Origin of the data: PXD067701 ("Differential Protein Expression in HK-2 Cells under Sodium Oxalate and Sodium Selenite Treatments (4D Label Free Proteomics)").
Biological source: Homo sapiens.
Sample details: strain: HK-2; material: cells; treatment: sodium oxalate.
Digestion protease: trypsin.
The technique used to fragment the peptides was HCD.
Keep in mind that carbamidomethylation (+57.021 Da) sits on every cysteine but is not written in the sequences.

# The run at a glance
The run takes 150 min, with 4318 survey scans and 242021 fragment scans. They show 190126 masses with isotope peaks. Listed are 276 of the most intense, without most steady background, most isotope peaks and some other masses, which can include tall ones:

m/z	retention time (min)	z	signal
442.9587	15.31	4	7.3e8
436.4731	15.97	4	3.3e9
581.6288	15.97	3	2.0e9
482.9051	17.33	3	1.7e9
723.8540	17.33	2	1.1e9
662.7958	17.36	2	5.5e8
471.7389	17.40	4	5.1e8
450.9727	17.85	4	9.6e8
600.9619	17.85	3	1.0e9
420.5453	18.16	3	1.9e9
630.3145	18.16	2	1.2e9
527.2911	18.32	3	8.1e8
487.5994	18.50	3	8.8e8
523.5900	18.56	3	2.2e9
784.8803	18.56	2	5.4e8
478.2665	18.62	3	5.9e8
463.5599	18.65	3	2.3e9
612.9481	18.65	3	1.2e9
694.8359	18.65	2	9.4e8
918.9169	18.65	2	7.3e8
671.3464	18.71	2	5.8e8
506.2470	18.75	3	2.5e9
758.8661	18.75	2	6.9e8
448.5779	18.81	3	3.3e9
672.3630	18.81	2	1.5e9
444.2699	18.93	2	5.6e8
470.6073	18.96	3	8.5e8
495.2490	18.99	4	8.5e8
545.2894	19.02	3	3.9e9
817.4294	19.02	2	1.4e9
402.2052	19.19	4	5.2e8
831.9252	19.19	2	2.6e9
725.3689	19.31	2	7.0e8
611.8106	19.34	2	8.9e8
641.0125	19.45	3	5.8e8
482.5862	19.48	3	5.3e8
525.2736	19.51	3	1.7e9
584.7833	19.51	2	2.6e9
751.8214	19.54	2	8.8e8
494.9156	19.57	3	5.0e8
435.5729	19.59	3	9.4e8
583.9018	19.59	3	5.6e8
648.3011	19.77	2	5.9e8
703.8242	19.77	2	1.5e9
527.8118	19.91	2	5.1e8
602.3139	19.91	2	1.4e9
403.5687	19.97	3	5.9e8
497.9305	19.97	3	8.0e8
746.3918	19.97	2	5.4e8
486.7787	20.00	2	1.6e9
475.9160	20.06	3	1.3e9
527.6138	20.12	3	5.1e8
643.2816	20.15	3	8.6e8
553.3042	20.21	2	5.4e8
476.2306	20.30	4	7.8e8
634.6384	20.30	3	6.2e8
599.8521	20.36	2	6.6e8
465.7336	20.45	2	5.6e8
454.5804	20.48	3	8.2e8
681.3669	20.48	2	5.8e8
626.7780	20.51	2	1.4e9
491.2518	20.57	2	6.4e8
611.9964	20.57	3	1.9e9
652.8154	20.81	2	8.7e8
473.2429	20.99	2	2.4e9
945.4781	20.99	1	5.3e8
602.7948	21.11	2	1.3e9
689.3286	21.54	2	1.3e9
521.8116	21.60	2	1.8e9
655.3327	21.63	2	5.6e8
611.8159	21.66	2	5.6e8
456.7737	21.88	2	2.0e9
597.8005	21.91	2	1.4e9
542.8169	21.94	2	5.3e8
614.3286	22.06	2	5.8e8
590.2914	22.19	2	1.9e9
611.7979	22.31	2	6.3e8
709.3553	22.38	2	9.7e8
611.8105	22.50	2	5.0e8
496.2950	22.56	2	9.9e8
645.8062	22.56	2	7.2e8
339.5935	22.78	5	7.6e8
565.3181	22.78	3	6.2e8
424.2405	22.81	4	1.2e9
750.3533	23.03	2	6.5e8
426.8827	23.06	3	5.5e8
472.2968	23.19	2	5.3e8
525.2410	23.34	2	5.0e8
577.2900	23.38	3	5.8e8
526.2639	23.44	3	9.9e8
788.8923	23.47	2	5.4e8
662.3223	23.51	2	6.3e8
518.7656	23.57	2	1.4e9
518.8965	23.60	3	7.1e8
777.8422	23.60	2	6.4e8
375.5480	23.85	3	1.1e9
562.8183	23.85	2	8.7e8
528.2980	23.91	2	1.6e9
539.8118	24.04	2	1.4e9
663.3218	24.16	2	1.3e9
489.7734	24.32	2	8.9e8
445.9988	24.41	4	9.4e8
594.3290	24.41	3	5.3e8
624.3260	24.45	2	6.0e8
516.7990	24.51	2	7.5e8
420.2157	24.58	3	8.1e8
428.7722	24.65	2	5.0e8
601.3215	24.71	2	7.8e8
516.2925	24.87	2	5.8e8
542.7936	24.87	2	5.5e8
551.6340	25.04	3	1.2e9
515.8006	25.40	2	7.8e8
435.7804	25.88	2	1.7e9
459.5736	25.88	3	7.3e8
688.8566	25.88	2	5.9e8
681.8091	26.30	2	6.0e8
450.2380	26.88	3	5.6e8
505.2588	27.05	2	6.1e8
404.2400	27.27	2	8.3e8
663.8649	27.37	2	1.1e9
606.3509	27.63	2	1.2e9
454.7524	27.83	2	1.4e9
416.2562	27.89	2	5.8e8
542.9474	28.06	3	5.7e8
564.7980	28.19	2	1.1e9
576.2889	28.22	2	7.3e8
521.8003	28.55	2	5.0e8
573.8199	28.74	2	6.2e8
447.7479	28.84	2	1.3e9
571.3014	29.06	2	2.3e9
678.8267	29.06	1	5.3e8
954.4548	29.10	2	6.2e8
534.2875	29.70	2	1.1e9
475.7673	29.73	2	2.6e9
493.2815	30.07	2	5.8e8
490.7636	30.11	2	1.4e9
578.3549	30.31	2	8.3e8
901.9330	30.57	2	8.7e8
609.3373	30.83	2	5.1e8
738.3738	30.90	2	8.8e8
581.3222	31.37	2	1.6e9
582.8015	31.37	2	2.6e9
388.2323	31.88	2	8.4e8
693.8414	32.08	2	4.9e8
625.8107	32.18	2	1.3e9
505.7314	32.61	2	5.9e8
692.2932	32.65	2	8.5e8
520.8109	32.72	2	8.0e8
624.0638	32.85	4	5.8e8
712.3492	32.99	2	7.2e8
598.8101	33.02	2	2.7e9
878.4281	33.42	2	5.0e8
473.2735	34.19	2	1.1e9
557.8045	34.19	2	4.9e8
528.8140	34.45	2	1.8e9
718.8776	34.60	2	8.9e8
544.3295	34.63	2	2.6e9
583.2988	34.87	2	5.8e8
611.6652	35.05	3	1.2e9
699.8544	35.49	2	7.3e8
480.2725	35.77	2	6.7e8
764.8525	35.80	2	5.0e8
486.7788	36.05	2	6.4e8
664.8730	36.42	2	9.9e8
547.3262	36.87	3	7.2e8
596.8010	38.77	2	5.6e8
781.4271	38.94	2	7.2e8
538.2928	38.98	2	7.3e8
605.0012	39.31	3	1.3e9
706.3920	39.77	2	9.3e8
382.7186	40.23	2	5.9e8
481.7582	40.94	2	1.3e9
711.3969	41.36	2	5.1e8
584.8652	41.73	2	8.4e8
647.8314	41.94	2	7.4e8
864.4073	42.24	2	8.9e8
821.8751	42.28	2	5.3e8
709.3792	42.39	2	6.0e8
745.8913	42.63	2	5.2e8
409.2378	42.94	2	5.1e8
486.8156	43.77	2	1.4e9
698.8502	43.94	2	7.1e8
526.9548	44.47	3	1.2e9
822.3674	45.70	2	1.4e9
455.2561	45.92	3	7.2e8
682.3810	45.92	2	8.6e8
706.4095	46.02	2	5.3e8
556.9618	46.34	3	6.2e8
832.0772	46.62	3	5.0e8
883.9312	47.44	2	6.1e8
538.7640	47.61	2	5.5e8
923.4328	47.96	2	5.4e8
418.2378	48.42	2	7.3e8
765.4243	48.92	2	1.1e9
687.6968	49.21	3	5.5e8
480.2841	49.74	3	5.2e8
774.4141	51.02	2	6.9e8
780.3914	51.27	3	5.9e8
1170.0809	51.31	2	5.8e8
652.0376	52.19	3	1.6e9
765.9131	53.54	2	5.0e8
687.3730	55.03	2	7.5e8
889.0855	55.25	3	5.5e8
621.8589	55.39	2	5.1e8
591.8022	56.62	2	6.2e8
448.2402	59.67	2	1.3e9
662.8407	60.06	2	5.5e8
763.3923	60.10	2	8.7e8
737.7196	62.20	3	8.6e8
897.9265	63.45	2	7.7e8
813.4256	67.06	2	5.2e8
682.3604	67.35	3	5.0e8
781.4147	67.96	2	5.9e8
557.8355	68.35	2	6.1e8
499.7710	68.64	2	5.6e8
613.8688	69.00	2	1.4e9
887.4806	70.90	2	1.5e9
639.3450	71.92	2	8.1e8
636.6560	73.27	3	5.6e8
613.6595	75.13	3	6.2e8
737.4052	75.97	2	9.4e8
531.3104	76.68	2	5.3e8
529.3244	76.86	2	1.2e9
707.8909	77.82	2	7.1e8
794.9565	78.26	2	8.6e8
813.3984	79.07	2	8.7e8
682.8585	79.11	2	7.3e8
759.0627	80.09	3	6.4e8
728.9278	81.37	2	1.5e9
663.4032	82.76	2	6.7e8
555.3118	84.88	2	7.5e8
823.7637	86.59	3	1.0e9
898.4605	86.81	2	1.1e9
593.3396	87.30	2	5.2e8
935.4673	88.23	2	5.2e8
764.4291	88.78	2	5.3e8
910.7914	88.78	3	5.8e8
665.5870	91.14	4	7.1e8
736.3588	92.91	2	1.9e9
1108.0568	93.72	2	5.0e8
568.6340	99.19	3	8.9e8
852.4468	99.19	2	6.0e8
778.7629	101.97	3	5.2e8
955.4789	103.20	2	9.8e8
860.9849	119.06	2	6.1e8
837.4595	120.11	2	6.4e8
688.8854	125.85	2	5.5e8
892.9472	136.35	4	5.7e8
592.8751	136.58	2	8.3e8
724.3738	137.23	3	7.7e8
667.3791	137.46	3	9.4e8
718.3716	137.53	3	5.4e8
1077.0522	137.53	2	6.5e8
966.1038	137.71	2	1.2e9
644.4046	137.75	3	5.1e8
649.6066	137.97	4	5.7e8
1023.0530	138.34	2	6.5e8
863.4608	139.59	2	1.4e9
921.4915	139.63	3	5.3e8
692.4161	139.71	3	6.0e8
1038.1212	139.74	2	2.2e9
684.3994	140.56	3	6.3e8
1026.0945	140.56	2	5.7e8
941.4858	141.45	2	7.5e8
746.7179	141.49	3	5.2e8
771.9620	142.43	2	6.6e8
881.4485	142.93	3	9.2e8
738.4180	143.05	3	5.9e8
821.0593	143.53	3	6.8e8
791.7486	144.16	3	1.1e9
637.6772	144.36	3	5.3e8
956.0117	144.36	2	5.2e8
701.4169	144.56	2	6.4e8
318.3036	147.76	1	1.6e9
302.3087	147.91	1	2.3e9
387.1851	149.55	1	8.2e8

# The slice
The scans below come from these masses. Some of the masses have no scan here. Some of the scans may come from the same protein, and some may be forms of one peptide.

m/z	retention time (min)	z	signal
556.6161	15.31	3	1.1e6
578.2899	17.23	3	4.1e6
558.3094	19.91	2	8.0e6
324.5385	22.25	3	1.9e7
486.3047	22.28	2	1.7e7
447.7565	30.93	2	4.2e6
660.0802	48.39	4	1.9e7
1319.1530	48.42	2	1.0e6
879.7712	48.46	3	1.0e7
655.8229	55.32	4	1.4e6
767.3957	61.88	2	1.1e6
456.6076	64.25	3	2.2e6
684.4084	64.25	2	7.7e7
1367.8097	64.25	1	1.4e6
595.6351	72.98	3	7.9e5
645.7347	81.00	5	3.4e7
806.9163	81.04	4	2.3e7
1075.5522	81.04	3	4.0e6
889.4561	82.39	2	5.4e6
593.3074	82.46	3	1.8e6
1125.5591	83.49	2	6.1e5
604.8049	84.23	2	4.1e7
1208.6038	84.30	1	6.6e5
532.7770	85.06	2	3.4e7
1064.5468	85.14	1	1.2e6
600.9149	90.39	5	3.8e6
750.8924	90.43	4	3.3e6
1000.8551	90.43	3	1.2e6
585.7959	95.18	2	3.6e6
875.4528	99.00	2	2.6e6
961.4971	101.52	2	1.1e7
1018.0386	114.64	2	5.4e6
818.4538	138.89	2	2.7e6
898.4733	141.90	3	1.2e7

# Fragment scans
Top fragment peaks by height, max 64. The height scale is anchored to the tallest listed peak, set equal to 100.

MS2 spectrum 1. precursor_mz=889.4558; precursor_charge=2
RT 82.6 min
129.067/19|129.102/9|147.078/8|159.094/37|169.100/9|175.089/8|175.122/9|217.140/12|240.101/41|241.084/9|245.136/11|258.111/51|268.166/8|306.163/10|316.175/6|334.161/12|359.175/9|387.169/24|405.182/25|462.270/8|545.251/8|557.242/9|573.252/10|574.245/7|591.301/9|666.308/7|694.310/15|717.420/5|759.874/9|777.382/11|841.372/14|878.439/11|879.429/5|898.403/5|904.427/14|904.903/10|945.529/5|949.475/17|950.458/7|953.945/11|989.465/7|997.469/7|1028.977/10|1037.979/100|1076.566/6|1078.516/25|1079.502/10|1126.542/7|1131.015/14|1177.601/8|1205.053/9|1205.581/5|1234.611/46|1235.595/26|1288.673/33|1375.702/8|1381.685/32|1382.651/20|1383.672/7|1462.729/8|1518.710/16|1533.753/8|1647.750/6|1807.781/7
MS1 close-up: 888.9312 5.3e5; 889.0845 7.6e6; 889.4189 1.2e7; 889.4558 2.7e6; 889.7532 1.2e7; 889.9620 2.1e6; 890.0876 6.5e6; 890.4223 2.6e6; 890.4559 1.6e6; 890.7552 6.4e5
Match: IMASSPDMDLATVSALR
Conf.: very likely, 90%
From: Pyrroline-5-carboxylate reductase 1, mitochondrial (PYCR1, P32322)
What each peak is: 175.122 y1, 217.140 a2, 245.136 b2, 316.175 b3, 717.420 y7, 945.529 y9, 1076.566 y10, 1288.673 y12, 1375.702 y13, 1462.729 y14, 1533.753 y15, 1647.750 y16-NH3

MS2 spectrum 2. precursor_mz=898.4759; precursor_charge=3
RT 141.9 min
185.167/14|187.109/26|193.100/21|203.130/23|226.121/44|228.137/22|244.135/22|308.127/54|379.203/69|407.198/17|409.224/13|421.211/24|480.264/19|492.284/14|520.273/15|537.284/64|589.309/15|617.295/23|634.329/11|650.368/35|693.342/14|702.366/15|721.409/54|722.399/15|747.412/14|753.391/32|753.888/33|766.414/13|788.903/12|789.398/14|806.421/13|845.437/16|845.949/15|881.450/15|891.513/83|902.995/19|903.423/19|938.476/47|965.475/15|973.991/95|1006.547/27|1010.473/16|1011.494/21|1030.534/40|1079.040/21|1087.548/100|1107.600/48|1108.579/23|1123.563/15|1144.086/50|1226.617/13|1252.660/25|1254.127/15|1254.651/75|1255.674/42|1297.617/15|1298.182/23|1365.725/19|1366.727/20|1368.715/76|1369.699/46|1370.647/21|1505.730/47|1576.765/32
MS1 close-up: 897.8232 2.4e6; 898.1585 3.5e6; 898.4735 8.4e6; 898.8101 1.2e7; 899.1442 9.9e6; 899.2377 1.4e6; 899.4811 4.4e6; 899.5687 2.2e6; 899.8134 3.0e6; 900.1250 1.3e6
Match: VSGYLNLAADLAHNFTDGLAIGASFR
Conf.: near certain, 99%
From: Zinc transporter SLC39A7 (SLC39A7, Q92504)
What each peak is: 187.109 b2, 226.121 b3-H2O, 228.137 internal LN, 244.135 b3, 308.127 internal SGY, 379.203 a4, 407.198 b4, 409.224 y3, 421.211 internal SGYL, 480.264 y4, 492.284 a5, 520.273 b5, 537.284 y5, 617.295 b6-NH3, 634.329 b6, 650.368 y6, 721.409 y7, 747.412 b7, 753.391 y14^2, 753.888 y14^2 13C, 788.903 y15^2, 789.398 y15^2 13C, 845.437 y16^2, 891.513 y9, 938.476 y18^2, 965.475 y19-NH3^2, 973.991 y19^2, 1006.547 y10, 1030.534 y20^2, 1079.040 b21^2, 1087.548 y21^2, 1107.600 y11, 1144.086 y22^2, 1254.127 y24^2, 1254.651 y12, 1368.715 y13, 1505.730 y14, 1576.765 y15

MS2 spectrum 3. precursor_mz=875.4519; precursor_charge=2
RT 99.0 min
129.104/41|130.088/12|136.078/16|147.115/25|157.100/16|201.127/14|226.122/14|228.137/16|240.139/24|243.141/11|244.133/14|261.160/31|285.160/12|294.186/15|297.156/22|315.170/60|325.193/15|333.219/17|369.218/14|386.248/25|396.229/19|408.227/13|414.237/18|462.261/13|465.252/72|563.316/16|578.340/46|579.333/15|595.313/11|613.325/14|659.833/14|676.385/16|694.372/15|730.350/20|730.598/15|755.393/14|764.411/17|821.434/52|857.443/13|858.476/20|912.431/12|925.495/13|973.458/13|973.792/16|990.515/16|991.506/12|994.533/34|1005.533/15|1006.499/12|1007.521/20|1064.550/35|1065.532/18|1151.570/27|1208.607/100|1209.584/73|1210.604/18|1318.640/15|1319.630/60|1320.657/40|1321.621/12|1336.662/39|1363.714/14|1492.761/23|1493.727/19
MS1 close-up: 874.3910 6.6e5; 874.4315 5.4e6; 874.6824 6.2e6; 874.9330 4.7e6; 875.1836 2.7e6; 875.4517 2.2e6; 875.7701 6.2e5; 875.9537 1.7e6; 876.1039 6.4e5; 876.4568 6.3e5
Match: ASVGVQGSGWGWLGFNK
Conf.: near certain, 99%
From: Superoxide dismutase [Mn], mitochondrial (SOD2, P04179)
What each peak is: 129.104 y1-H2O, 130.088 y1-NH3, 147.115 y1, 157.100 internal VG, 228.137 internal VQ, 240.139 b3-H2O, 244.133 y2-NH3, 261.160 y2, 285.160 internal GVQ, 297.156 b4-H2O, 315.170 b4, 386.248 a5, 396.229 b5-H2O, 408.227 y3, 414.237 b5, 465.252 y4, 578.340 y5, 659.833 y12-H2O^2, 764.411 y6, 821.434 y7, 912.431 b10-NH3, 990.515 y8-NH3, 1007.521 y8, 1064.550 y9, 1151.570 y10, 1208.607 y11, 1318.640 y12-H2O, 1319.630 y12-NH3, 1336.662 y12, 1492.761 y14

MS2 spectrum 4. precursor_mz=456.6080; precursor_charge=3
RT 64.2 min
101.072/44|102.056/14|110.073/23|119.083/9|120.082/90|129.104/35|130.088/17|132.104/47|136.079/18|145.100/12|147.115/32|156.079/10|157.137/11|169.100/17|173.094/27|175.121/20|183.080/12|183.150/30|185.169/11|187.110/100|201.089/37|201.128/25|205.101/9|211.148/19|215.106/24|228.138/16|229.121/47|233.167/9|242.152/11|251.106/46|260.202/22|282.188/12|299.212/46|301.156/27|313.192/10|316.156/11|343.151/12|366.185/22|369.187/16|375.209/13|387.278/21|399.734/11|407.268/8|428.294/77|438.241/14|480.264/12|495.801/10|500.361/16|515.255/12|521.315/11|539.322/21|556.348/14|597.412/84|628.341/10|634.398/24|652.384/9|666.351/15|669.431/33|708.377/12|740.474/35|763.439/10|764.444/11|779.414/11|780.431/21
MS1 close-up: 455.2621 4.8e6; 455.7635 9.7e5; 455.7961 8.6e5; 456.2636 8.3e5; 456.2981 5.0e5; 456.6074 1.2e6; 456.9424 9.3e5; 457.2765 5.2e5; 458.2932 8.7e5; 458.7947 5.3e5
Match: DVTAQIALQPALK
Conf.: near certain, 99%
From: Superoxide dismutase [Mn], mitochondrial (SOD2, P04179)
What each peak is: 101.072 Q immonium, 129.104 y1-H2O, 130.088 y1-NH3, 147.115 y1, 187.110 a2, 215.106 b2, 260.202 y2, 282.188 internal PAL, 301.156 internal TAQ, 313.192 internal AQI, 316.156 b3, 369.187 b4-H2O, 428.294 y4, 515.255 b5, 539.322 y5-NH3, 556.348 y5, 628.341 b6, 669.431 y6, 740.474 y7

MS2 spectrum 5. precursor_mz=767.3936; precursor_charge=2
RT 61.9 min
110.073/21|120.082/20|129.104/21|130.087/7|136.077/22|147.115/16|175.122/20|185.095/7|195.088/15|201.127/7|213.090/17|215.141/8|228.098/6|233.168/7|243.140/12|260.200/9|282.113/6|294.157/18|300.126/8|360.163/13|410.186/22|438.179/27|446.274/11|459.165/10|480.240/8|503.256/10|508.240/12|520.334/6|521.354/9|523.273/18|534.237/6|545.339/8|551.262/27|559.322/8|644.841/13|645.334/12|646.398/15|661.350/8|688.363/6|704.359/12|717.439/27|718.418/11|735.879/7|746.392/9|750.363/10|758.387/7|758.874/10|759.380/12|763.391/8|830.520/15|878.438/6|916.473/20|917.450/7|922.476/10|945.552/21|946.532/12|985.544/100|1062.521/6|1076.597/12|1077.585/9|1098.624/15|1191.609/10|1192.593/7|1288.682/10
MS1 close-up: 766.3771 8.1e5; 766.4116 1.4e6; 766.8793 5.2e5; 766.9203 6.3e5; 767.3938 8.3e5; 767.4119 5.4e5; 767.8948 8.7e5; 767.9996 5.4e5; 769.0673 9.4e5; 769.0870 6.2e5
Match: ASSPDMDLATVSALR
Conf.: near certain, 99%
From: Pyrroline-5-carboxylate reductase 1, mitochondrial (PYCR1, P32322)
What each peak is: 175.122 y1, 228.098 b3-H2O, 282.113 internal SPD-H2O, 300.126 internal SPD, 360.163 internal MDL, 446.274 y4, 459.165 internal PDMD, 545.339 y5, 644.841 y12^2, 646.398 y6, 688.363 y13^2, 717.439 y7, 758.387 precursor-H2O^2, 758.874 precursor-NH3^2, 759.380 precursor-NH3^2 13C, 830.520 y8, 945.552 y9, 1076.597 y10, 1191.609 y11, 1288.682 y12

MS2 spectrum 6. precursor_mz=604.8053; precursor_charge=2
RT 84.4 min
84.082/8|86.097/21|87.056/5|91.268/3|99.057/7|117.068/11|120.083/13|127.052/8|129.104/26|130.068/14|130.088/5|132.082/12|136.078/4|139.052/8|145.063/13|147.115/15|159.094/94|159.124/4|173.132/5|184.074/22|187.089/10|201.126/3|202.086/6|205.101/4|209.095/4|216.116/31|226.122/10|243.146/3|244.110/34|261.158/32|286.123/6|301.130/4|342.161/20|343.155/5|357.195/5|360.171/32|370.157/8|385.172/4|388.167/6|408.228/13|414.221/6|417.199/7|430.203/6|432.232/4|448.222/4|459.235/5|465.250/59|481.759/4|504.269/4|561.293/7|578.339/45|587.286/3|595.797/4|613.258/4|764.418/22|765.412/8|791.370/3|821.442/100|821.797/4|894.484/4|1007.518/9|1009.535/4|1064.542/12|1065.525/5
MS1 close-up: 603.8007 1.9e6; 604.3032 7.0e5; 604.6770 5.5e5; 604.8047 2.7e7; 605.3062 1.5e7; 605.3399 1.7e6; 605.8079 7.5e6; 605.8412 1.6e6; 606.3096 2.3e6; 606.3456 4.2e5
Relative to scan 3, this peptide measures about 541.29 Da lighter. The peaks in common include scan 3's y2, y3, y4, y5, y6, y7, y8 and y9.
Match: GSGWGWLGFNK
Conf.: near certain, 99%
From: Superoxide dismutase [Mn], mitochondrial (SOD2, P04179)
What each peak is: 84.082 K-NH3 immonium, 86.097 L/I immonium, 87.056 N immonium, 117.068 a2, 120.083 F immonium, 127.052 b2-H2O, 129.104 y1-H2O, 130.088 y1-NH3, 145.063 b2, 147.115 y1, 159.094 W immonium, 184.074 b3-H2O, 202.086 b3, 205.101 internal GF, 216.116 internal GW-CO, 243.146 y2-H2O, 244.110 internal GW, 261.158 y2, 357.195 internal GWL, 360.171 a4, 370.157 b4-H2O, 388.167 b4, 408.228 y3, 414.221 internal GWLG, 432.232 internal LGFN, 448.222 y4-NH3, 465.250 y4, 504.269 y8^2, 578.339 y5, 595.797 precursor-H2O^2, 613.258 b6-H2O, 764.418 y6, 821.442 y7, 1007.518 y8, 1064.542 y9

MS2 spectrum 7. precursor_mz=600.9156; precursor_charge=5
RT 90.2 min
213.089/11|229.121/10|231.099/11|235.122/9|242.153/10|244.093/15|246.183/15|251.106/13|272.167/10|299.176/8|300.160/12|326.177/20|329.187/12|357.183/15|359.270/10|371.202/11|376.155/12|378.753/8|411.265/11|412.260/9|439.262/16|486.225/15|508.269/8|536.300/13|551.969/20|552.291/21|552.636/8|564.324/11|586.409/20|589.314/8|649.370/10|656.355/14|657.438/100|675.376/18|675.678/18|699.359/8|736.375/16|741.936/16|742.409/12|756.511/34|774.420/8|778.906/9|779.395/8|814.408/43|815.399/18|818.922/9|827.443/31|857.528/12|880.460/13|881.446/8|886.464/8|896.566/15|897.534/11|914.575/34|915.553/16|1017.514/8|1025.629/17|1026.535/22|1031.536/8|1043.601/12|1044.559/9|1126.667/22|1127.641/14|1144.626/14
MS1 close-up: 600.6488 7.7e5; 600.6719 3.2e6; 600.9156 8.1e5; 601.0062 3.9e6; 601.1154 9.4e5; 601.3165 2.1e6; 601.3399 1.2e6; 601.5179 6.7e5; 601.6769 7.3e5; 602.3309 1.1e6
Match: LPDLPYDYGALEPHINAQIMQLHHSK
Conf.: very likely, 90%
From: Superoxide dismutase [Mn], mitochondrial (SOD2, P04179)
What each peak is: 242.153 internal GAL, 299.176 internal INA, 326.177 b3, 371.202 y3, 376.155 internal PYD, 411.265 a4, 439.262 b4, 508.269 y4, 536.300 b5, 551.969 y14^3, 552.291 y9-H2O^2, 656.355 y17^3, 778.906 y13^2, 814.408 b7, 818.922 y14-NH3^2, 827.443 y14^2, 880.460 y7

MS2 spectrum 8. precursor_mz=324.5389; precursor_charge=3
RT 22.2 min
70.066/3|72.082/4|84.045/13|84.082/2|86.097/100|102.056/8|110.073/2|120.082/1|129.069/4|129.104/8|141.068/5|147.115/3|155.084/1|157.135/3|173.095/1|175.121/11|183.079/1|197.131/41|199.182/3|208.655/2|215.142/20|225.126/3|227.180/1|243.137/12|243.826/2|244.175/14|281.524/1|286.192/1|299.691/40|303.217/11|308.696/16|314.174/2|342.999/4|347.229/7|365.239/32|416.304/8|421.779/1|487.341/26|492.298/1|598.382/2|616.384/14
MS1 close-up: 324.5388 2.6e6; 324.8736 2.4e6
Match: ELLEAIKR
Conf.: near certain, 99%
From: Superoxide dismutase [Mn], mitochondrial (SOD2, P04179)
What each peak is: 84.045 E-H2O immonium, 84.082 K-NH3 immonium, 86.097 L/I immonium, 102.056 a1, 175.121 y1, 199.182 internal LL-CO, 208.655 y3^2, 215.142 a2, 225.126 b2-H2O, 227.180 internal LL, 243.137 b2, 244.175 y4^2, 281.524 y7^3, 286.192 y2-NH3, 299.691 y5-H2O^2, 303.217 y2, 308.696 y5^2, 314.174 internal LEA, 365.239 y6^2, 416.304 y3, 421.779 y7^2, 487.341 y4, 616.384 y5

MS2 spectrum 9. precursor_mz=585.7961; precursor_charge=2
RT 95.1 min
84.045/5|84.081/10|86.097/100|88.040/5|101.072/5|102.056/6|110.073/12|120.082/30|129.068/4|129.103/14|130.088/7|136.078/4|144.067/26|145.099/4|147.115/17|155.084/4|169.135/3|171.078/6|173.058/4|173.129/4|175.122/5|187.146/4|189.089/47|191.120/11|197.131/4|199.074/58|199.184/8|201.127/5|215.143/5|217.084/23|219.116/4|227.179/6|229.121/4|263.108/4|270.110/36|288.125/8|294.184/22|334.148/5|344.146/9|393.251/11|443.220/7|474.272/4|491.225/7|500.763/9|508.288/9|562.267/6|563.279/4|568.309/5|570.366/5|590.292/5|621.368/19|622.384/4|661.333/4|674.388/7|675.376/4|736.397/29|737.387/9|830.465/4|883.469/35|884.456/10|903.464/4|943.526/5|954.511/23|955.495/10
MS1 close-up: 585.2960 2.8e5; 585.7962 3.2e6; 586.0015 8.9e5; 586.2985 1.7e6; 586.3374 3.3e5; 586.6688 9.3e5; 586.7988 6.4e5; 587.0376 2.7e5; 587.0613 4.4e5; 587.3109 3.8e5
Match: no confident match

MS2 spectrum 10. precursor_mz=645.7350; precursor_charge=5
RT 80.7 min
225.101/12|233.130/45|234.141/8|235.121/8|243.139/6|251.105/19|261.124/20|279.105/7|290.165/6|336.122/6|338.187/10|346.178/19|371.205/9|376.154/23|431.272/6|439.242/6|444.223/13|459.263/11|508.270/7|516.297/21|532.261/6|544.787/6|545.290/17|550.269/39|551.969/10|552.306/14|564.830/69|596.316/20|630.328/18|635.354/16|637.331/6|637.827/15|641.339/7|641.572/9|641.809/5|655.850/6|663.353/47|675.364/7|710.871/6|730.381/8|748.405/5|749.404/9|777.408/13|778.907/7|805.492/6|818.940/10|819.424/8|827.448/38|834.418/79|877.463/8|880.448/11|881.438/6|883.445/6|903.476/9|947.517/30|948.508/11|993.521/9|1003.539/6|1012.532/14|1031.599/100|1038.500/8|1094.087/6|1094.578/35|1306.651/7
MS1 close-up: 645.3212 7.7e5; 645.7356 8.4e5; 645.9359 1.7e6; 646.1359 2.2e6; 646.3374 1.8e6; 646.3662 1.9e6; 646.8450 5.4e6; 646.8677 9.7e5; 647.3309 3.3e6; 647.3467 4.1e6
Compared with scan 7, this peptide measures about 224.10 Da heavier. Shared peaks include scan 7's y3, y4, y7, y13^2, y14^2 and y14^3. Shifted by that mass: that scan's b3 to 550.269 (b5 here), b4 to 663.353 (b6 here), b7 to 1038.500 (b9 here).
Match: HSLPDLPYDYGALEPHINAQIMQLHHSK
Conf.: near certain, 99%
From: Superoxide dismutase [Mn], mitochondrial (SOD2, P04179)
What each peak is: 225.101 b2, 234.141 y2, 336.122 internal DYG, 338.187 b3, 371.205 y3, 376.154 internal PYD, 508.270 y4, 532.261 b5-H2O, 550.269 b5, 551.969 y14^3, 552.306 y9-H2O^2, 635.354 a6, 663.353 b6, 675.364 y18^3, 749.404 y6, 778.907 y13^2, 818.940 y14-NH3^2, 827.448 y14^2, 880.448 y7, 883.445 y15-NH3^2, 948.508 y16^2, 993.521 y8, 1003.539 y18-H2O^2, 1012.532 y18^2, 1038.500 b9, 1094.087 y19^2, 1306.651 y11

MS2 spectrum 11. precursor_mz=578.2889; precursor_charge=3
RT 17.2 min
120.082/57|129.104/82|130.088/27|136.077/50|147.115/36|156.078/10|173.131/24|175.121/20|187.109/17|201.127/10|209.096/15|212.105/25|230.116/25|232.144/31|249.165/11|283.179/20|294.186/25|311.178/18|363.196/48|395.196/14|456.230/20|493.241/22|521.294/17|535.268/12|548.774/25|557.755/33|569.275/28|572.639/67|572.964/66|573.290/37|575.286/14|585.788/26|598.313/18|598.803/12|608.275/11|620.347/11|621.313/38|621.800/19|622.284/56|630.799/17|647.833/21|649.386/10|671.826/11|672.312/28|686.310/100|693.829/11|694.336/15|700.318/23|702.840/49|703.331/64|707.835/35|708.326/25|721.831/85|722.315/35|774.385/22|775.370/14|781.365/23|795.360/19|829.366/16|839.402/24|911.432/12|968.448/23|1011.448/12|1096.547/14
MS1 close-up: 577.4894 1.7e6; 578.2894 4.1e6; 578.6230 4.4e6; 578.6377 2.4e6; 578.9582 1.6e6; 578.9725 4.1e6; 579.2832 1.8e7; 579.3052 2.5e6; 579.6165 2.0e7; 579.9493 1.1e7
Match: GATVYATGTHAQVEDGR
Conf.: near certain, 99%
From: Pyrroline-5-carboxylate reductase 1, mitochondrial (PYCR1, P32322)
What each peak is: 136.077 Y immonium, 175.121 y1, 212.105 b3-H2O, 230.116 b3, 232.144 y2, 311.178 b4-H2O, 456.230 y8^2, 535.268 y10^2, 575.286 y5, 585.788 y11^2, 621.313 y12^2, 693.829 y13-H2O^2, 694.336 y13-H2O^2 13C, 702.840 y13^2, 774.385 y7

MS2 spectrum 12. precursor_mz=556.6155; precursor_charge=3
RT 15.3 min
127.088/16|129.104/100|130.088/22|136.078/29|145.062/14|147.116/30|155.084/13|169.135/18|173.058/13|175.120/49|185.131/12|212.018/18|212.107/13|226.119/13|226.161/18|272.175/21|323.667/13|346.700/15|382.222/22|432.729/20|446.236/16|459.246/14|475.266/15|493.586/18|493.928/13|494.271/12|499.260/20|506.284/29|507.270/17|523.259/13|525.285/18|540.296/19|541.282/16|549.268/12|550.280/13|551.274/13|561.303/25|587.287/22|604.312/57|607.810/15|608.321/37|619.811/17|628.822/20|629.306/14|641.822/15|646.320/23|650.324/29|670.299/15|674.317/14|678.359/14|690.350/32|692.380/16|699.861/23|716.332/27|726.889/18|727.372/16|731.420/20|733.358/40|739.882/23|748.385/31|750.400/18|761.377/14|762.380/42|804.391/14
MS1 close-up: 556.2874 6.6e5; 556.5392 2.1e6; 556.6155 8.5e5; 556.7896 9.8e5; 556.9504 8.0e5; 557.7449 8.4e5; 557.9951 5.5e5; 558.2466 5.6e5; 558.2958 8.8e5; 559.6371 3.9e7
Match: DGPVRPQNAEEEK[+43.0058]R
Conf.: very likely, 90%
From: Zinc transporter SLC39A7 (SLC39A7, Q92504)
What each peak is: 145.062 a2, 173.058 b2, 175.120 y1, 382.222 internal RPQ, 432.729 b8^2, 459.246 b9-H2O^2, 475.266 y3, 499.260 y12^3, 507.270 b5-H2O, 525.285 b5, 587.287 y4-NH3, 604.312 y4, 641.822 y10-NH3^2, 650.324 y10^2, 699.861 y11^2, 716.332 y5-NH3, 733.358 y5, 739.882 y12-NH3^2, 748.385 y12^2, 750.400 b7, 804.391 y6

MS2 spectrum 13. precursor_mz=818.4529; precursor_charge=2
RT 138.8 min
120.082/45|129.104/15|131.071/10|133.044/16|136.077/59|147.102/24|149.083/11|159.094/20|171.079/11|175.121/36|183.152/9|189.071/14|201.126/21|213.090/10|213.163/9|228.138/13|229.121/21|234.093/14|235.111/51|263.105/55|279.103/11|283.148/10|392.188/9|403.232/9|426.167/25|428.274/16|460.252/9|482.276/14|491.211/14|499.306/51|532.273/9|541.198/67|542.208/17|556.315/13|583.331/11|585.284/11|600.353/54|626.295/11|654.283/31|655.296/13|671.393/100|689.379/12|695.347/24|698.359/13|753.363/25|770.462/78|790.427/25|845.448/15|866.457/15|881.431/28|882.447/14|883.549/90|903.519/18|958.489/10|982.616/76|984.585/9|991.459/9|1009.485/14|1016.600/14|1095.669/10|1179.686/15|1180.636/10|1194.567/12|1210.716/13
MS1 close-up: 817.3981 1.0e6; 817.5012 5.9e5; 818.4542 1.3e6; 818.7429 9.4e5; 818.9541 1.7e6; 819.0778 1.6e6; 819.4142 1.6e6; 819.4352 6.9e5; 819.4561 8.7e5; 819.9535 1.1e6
Match: DFYDIVLVATPLNR
Conf.: near certain, 99%
From: Prenylcysteine oxidase 1 (PCYOX1, Q9UHG3)
What each peak is: 120.082 F immonium, 136.077 Y immonium, 175.121 y1, 201.126 internal DI-CO, 213.163 internal IV, 228.138 internal LN, 229.121 internal DI, 235.111 a2, 263.105 b2, 279.103 internal YD, 392.188 internal YDI, 426.167 b3, 482.276 y4-NH3, 499.306 y4, 541.198 b4, 583.331 y5-NH3, 600.353 y5, 654.283 b5, 671.393 y6, 753.363 b6, 770.462 y7, 883.549 y8, 982.616 y9, 1210.716 y11

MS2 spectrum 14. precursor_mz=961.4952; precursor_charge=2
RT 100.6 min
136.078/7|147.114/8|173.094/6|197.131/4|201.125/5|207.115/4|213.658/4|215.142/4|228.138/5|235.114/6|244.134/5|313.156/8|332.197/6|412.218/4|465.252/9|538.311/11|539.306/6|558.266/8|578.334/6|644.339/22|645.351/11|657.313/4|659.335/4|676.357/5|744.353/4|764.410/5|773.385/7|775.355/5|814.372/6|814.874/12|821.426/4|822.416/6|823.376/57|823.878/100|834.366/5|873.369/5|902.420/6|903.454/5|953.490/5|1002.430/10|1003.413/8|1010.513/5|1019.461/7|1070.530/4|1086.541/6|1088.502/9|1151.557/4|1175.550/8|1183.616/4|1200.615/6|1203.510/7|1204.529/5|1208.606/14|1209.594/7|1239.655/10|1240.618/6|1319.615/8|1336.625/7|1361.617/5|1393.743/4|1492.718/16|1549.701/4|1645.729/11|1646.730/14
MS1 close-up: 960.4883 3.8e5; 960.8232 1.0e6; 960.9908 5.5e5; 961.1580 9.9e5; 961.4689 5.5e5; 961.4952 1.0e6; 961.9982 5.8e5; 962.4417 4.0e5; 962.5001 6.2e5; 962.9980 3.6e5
Against scan 3, the neutral mass is about 172.09 Da heavier. Recurring here: that scan's y1, y4, y5, y6, y7, y10 and y11.
Match: TAASVGVQGSGWGWLGFNK
Conf.: near certain, 99%
From: Superoxide dismutase [Mn], mitochondrial (SOD2, P04179)
What each peak is: 147.114 y1, 173.094 b2, 313.156 b4-H2O, 412.218 b5-H2O, 465.252 y4, 578.334 y5, 764.410 y6, 821.426 y7, 1151.557 y10, 1208.606 y11, 1319.615 y12-NH3, 1336.625 y12, 1492.718 y14

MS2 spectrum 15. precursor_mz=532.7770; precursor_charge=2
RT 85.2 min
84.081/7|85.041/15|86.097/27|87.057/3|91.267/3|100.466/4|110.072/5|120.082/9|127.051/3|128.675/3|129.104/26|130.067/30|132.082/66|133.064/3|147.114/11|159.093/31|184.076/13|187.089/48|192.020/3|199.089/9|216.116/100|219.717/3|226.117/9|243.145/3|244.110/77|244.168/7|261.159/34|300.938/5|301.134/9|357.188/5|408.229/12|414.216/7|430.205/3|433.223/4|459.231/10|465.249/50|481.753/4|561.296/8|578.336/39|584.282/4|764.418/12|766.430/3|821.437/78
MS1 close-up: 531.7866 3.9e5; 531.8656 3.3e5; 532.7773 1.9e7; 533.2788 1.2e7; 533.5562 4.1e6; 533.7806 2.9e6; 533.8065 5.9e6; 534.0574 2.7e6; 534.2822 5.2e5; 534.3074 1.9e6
Relative to scan 6, this peptide measures about 144.06 Da lighter. The peaks in common include that scan's y1, y2, y3, y4, y5, y6 and y7. Moved by the same mass: scan 6's b4 to 244.110 (b2 here).
Match: GWGWLGFNK
Conf.: near certain, 99%
From: Superoxide dismutase [Mn], mitochondrial (SOD2, P04179)
What each peak is: 84.081 K-NH3 immonium, 86.097 L/I immonium, 87.057 N immonium, 120.082 F immonium, 129.104 y1-H2O, 147.114 y1, 159.093 W immonium, 216.116 a2, 243.145 y2-H2O, 244.110 b2, 261.159 y2, 301.134 b3, 408.229 y3, 414.216 internal GWLG, 465.249 y4, 578.336 y5, 764.418 y6, 821.437 y7

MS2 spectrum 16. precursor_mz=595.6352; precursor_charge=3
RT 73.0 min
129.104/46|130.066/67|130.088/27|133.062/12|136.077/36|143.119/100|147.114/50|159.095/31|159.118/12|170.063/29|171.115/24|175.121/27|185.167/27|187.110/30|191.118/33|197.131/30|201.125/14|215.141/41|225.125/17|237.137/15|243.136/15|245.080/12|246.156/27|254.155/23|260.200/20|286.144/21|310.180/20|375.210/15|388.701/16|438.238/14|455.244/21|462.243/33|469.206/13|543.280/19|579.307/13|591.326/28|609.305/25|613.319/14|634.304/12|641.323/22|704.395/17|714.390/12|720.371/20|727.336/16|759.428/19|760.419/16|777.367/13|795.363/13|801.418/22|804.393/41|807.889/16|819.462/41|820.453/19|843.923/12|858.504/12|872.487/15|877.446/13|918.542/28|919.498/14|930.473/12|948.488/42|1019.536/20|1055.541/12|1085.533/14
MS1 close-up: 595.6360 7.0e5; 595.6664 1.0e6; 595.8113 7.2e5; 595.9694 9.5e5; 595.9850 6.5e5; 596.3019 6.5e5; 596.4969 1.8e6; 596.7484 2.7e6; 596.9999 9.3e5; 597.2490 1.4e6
Match: GIDVWEHAYYLQYK
Conf.: near certain, 99%
From: Superoxide dismutase [Mn], mitochondrial (SOD2, P04179)
What each peak is: 129.104 y1-H2O, 130.088 y1-NH3, 136.077 Y immonium, 143.119 a2, 147.114 y1, 159.095 W immonium, 171.115 b2, 286.144 b3, 310.180 y2, 438.238 y3, 543.280 y8^2, 714.390 y5, 807.889 y12^2, 877.446 y6, 948.488 y7

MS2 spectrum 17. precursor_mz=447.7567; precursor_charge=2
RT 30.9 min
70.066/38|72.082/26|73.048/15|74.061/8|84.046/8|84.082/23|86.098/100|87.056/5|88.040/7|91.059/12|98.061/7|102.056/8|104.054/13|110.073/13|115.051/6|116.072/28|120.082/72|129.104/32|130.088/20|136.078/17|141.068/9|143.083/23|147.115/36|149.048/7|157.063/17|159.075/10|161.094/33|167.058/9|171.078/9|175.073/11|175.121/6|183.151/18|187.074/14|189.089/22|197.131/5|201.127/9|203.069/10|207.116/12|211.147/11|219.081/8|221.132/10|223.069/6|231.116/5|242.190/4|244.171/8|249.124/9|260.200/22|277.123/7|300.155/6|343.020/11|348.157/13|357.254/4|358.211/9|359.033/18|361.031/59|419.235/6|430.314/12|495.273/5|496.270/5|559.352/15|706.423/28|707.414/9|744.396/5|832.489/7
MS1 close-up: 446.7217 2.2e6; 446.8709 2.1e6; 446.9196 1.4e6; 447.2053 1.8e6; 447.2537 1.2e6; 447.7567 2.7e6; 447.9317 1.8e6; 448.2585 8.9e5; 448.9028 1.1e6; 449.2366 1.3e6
Match: STFEAVLK
Conf.: very likely, 95%
From: Ras-related protein Rab-32 (RAB32, Q13637)
What each peak is: 72.082 V immonium, 74.061 T immonium, 84.046 E-H2O immonium, 84.082 K-NH3 immonium, 86.098 L/I immonium, 102.056 E immonium, 120.082 F immonium, 129.104 y1-H2O, 130.088 y1-NH3, 147.115 y1, 161.094 a2, 171.078 b2-H2O, 189.089 b2, 242.190 y2-H2O, 260.200 y2, 348.157 internal FEA, 559.352 y5, 706.423 y6

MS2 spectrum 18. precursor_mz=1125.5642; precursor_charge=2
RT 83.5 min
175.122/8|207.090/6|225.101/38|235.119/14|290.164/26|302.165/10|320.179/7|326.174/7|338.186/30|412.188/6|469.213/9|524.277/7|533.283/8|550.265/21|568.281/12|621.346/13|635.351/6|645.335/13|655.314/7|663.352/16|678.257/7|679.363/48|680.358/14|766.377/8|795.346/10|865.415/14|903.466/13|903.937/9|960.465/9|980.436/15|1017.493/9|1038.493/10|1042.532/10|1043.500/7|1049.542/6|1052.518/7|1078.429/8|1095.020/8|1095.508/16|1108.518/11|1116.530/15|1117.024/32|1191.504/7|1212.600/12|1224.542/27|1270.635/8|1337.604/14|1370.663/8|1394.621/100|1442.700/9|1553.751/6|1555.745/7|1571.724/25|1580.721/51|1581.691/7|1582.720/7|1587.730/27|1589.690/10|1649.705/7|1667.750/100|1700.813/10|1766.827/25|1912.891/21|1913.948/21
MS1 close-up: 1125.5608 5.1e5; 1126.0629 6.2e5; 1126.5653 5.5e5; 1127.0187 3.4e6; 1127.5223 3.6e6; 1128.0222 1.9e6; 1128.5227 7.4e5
Against scan 10, this peptide measures about 974.52 Da lighter. Recurring here: that scan's b2, b3, b5, b6 and b9.
Match: HSLPDLPYDYGALEPHINAQ
Conf.: very likely, 90%
From: Superoxide dismutase [Mn], mitochondrial (SOD2, P04179)
What each peak is: 207.090 b2-H2O, 225.101 b2, 326.174 internal LPD, 338.186 b3, 533.283 internal PHINA, 550.265 b5, 635.351 a6, 645.335 b6-H2O, 655.314 y12-H2O^2, 663.352 b6, 679.363 y6, 903.466 y8-H2O, 1038.493 b9, 1043.500 b19-H2O^2, 1049.542 y10, 1052.518 b19^2, 1116.530 precursor-H2O^2, 1117.024 precursor-NH3^2, 1212.600 y11, 1442.700 b13, 1553.751 b14-H2O, 1571.724 b14, 1587.730 y14, 1700.813 y15, 1912.891 y17

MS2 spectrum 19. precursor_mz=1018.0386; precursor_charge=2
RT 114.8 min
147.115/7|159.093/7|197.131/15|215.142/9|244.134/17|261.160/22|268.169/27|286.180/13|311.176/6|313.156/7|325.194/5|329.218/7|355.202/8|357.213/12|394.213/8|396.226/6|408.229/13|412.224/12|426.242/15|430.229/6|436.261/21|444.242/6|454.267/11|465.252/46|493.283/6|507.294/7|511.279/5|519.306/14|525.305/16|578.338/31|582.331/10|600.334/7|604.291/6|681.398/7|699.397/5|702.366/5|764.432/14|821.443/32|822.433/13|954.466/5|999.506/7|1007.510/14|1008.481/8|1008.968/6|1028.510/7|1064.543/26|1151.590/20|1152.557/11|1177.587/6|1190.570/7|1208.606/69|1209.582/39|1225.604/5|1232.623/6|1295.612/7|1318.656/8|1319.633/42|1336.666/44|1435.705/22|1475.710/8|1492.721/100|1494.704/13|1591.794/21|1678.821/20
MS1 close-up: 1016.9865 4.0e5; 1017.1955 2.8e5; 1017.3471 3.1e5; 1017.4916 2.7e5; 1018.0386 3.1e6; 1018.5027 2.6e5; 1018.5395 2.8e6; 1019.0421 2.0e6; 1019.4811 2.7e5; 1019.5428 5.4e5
Against scan 14, this peptide measures about 113.09 Da heavier. Shared peaks include that scan's y1, y4, y5, y7, y11 and y14. Shifted by that mass: that scan's b2 to 286.180 (b3 here).
Match: LTAASVGVQGSGWGWLGFNK
Conf.: near certain, 99%
From: Superoxide dismutase [Mn], mitochondrial (SOD2, P04179)
What each peak is: 147.115 y1, 159.093 W immonium, 197.131 b2-H2O, 215.142 b2, 244.134 y2-NH3, 261.160 y2, 268.169 b3-H2O, 286.180 b3, 357.213 b4, 408.229 y3, 426.242 b5-H2O, 444.242 b5, 465.252 y4, 525.305 b6-H2O, 578.338 y5, 582.331 b7-H2O, 600.334 b7, 681.398 b8-H2O, 699.397 b8, 764.432 y6, 821.443 y7, 1007.510 y8, 1064.543 y9, 1151.590 y10, 1190.570 y11-H2O, 1208.606 y11, 1318.656 y12-H2O, 1319.633 y12-NH3, 1336.666 y12, 1435.705 y13, 1475.710 y14-NH3, 1492.721 y14, 1591.794 y15, 1678.821 y16

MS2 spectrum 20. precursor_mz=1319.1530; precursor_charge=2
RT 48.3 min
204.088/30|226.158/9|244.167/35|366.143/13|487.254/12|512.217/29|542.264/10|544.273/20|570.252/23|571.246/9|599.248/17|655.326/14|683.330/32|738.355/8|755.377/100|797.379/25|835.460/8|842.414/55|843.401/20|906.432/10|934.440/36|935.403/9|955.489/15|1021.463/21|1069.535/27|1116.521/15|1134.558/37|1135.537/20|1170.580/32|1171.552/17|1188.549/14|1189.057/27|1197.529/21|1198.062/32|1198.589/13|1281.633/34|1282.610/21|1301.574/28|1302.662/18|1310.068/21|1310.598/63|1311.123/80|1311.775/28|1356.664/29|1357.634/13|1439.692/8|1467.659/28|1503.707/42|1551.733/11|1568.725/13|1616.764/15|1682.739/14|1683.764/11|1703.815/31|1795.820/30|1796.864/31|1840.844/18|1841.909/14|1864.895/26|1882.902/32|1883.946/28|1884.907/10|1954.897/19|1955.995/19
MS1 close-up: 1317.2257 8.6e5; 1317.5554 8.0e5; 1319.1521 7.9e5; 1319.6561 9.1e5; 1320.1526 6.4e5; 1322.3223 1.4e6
Match: FNGGGHINHSIFWTNLSPNGGGEPK
Conf.: near certain, 99%
From: Superoxide dismutase [Mn], mitochondrial (SOD2, P04179)
What each peak is: 226.158 y2-H2O, 244.167 y2, 487.254 y5, 512.217 internal PNGGGE, 544.273 y6, 570.252 b6, 683.330 b7, 738.355 y8-NH3, 755.377 y8, 797.379 b8, 842.414 y9, 843.401 y16-H2O^2, 934.440 b9, 955.489 y10, 1021.463 b10, 1069.535 y11, 1116.521 b11-H2O, 1134.558 b11, 1170.580 y12, 1188.549 b23-H2O^2, 1189.057 b23-NH3^2, 1281.633 b12, 1310.598 precursor-NH3^2, 1356.664 y13, 1503.707 y14, 1551.733 b14-NH3, 1568.725 b14, 1703.815 y16, 1864.895 b17-H2O, 1882.902 b17

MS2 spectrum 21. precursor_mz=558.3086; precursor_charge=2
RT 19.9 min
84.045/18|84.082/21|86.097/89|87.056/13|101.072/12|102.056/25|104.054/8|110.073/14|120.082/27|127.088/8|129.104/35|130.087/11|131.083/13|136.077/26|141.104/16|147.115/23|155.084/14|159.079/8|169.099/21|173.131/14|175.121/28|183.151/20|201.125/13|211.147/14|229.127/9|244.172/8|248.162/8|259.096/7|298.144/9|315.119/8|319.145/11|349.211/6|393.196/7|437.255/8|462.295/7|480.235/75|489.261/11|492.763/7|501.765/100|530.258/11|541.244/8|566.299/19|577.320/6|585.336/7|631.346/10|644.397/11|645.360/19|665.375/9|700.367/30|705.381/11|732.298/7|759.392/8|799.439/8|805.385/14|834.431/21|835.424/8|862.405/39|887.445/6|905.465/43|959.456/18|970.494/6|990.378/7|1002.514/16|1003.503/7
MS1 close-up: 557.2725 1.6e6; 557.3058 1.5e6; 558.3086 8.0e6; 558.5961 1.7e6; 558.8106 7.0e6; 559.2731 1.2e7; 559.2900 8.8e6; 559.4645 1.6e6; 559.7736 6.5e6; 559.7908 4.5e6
Match: LPAEQDLTTK
Conf.: near certain, 99%
From: Proteasome subunit alpha type-1 (PSMA1, P25786)
What each peak is: 84.045 E-H2O immonium, 84.082 K-NH3 immonium, 86.097 L/I immonium, 101.072 Q immonium, 102.056 E immonium, 129.104 y1-H2O, 130.087 y1-NH3, 147.115 y1, 183.151 a2, 211.147 b2, 248.162 y2, 298.144 internal PAE, 349.211 y3, 462.295 y4, 492.763 y9-H2O^2, 501.765 y9^2, 577.320 y5, 705.381 y6, 834.431 y7, 887.445 y8-H2O, 905.465 y8, 1002.514 y9

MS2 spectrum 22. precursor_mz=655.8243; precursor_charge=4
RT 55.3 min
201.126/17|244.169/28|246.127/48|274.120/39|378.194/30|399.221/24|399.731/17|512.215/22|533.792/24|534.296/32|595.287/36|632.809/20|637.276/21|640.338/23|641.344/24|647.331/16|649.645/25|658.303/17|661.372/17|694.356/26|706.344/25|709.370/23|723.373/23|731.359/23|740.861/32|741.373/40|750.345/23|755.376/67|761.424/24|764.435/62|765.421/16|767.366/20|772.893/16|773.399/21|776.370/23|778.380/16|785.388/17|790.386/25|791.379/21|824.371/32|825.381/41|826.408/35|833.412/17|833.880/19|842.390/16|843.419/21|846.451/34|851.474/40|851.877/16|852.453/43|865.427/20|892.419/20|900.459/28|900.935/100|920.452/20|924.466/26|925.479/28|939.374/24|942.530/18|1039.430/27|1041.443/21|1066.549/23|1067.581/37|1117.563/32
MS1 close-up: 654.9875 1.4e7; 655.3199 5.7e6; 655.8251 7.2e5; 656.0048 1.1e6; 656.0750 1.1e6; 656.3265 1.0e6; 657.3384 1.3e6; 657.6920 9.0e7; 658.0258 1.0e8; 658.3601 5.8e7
Match: FNGGGHIN[-17.0265]HSIFWTNLSPNGGGEPK
Conf.: long shot, 15%
Other contenders: FN[-17.0265]GGGHINHSIFWTNLSPNGGGEPK - long shot, 15%
Localization is not certain.
From: Superoxide dismutase [Mn], mitochondrial (SOD2, P04179), if the peptide is right
What each peak is (top candidate): 244.169 y2, 378.194 y8^2, 632.809 b12^2, 658.303 y7, 755.376 y8, 767.366 b14-H2O^2, 776.370 b14^2, 824.371 b15-H2O^2, 825.381 b24^3, 842.390 y9, 843.419 y16-H2O^2

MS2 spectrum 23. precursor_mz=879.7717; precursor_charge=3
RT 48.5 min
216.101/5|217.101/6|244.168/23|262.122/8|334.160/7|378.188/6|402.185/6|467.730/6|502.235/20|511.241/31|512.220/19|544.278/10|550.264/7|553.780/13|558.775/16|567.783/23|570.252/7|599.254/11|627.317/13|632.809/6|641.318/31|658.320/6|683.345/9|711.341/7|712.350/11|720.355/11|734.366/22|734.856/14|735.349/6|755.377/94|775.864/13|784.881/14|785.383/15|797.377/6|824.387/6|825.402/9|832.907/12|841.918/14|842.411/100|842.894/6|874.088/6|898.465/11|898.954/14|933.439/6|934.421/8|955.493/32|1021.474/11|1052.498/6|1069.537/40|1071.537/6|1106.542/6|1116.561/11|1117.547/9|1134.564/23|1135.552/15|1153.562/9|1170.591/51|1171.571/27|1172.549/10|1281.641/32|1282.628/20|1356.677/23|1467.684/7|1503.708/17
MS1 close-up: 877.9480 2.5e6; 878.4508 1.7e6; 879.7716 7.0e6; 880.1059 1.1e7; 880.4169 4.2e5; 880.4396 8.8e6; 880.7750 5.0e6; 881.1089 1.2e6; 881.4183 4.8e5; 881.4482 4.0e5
The same neutral mass as scan 20, at another charge and at about the same time. Shared peaks include that scan's y2, y6, y8, y9, y10, y11, y12 and y13.
Match: FNGGGHINHSIFWTNLSPNGGGEPK
Conf.: near certain, 99%
From: Superoxide dismutase [Mn], mitochondrial (SOD2, P04179)
What each peak is: 216.101 internal TN, 244.168 y2, 262.122 b2, 334.160 internal FW, 378.188 y8^2, 402.185 internal WTN, 467.730 b9^2, 502.235 b10-H2O^2, 511.241 b10^2, 544.278 y6, 558.775 b11-H2O^2, 567.783 b11^2, 570.252 b6, 632.809 b12-NH3^2, 641.318 b12^2, 658.320 y7, 683.345 b7, 734.366 b13^2, 755.377 y8, 775.864 b14-H2O^2, 784.881 b14^2, 785.383 b14^2 13C, 797.377 b8, 824.387 y9-H2O, 832.907 b15-H2O^2, 841.918 b15^2, 842.411 y9, 874.088 precursor-NH3^3, 933.439 b17-NH3^2, 934.421 b9, 955.493 y10, 1021.474 b10, 1052.498 y11-NH3, 1069.537 y11, 1116.561 b11-H2O, 1117.547 b11-NH3, 1134.564 b11, 1153.562 y12-NH3, 1170.591 y12, 1281.641 b12, 1356.677 y13, 1467.684 b13

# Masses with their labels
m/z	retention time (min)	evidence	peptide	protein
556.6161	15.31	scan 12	DGPVRPQNAEEEK[+43.0058]R	SLC39A7
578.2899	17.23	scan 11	GATVYATGTHAQVEDGR	PYCR1
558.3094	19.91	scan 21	LPAEQDLTTK	PSMA1
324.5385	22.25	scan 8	ELLEAIKR	SOD2
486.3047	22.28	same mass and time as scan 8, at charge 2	ELLEAIKR	SOD2
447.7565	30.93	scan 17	STFEAVLK	RAB32
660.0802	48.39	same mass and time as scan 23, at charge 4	FNGGGHINHSIFWTNLSPNGGGEPK	SOD2
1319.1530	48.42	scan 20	FNGGGHINHSIFWTNLSPNGGGEPK	SOD2
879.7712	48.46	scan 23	FNGGGHINHSIFWTNLSPNGGGEPK	SOD2
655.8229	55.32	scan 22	FNGGGHIN[-17.0265]HSIFWTNLSPNGGGEPK (only a guess)	SOD2, if the peptide is right
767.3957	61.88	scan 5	ASSPDMDLATVSALR	PYCR1
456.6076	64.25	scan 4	DVTAQIALQPALK	SOD2
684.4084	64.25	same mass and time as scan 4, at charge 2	DVTAQIALQPALK	SOD2
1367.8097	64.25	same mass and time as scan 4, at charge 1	DVTAQIALQPALK	SOD2
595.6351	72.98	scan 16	GIDVWEHAYYLQYK	SOD2
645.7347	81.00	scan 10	HSLPDLPYDYGALEPHINAQIMQLHHSK	SOD2
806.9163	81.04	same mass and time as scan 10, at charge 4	HSLPDLPYDYGALEPHINAQIMQLHHSK	SOD2
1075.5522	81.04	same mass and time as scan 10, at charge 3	HSLPDLPYDYGALEPHINAQIMQLHHSK	SOD2
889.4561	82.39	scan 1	IMASSPDMDLATVSALR	PYCR1
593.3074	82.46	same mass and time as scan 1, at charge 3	IMASSPDMDLATVSALR	PYCR1
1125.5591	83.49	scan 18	HSLPDLPYDYGALEPHINAQ	SOD2
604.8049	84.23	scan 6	GSGWGWLGFNK	SOD2
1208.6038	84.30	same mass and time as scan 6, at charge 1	GSGWGWLGFNK	SOD2
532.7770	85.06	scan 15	GWGWLGFNK	SOD2
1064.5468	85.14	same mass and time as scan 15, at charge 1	GWGWLGFNK	SOD2
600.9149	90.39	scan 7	LPDLPYDYGALEPHINAQIMQLHHSK	SOD2
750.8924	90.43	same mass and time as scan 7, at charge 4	LPDLPYDYGALEPHINAQIMQLHHSK	SOD2
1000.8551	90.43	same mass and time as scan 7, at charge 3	LPDLPYDYGALEPHINAQIMQLHHSK	SOD2
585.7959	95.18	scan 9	unknown	-
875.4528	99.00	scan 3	ASVGVQGSGWGWLGFNK	SOD2
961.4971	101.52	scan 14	TAASVGVQGSGWGWLGFNK	SOD2
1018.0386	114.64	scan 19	LTAASVGVQGSGWGWLGFNK	SOD2
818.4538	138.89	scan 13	DFYDIVLVATPLNR	PCYOX1
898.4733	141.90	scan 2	VSGYLNLAADLAHNFTDGLAIGASFR	SLC39A7

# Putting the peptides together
- Scans 1, 5 and 11: 3 peptides of Pyrroline-5-carboxylate reductase 1, mitochondrial (PYCR1, P32322). These scans cover residues 30-46 and 131-147 of its 319 residues.
- Scans 2 and 12: 2 peptides of Zinc transporter SLC39A7 (SLC39A7, Q92504). These scans cover residues 298-311 and 317-342 of its 469 residues.
- Scans 3, 4, 6, 7, 8, 10, 14, 15, 16, 18, 19, 20 and 23: 12 peptides of Superoxide dismutase [Mn], mitochondrial (SOD2, P04179). These scans cover residues 26-53, 77-114, 116-123, 135-154 and 181-194 of its 222 residues. Scan 22 may belong here too.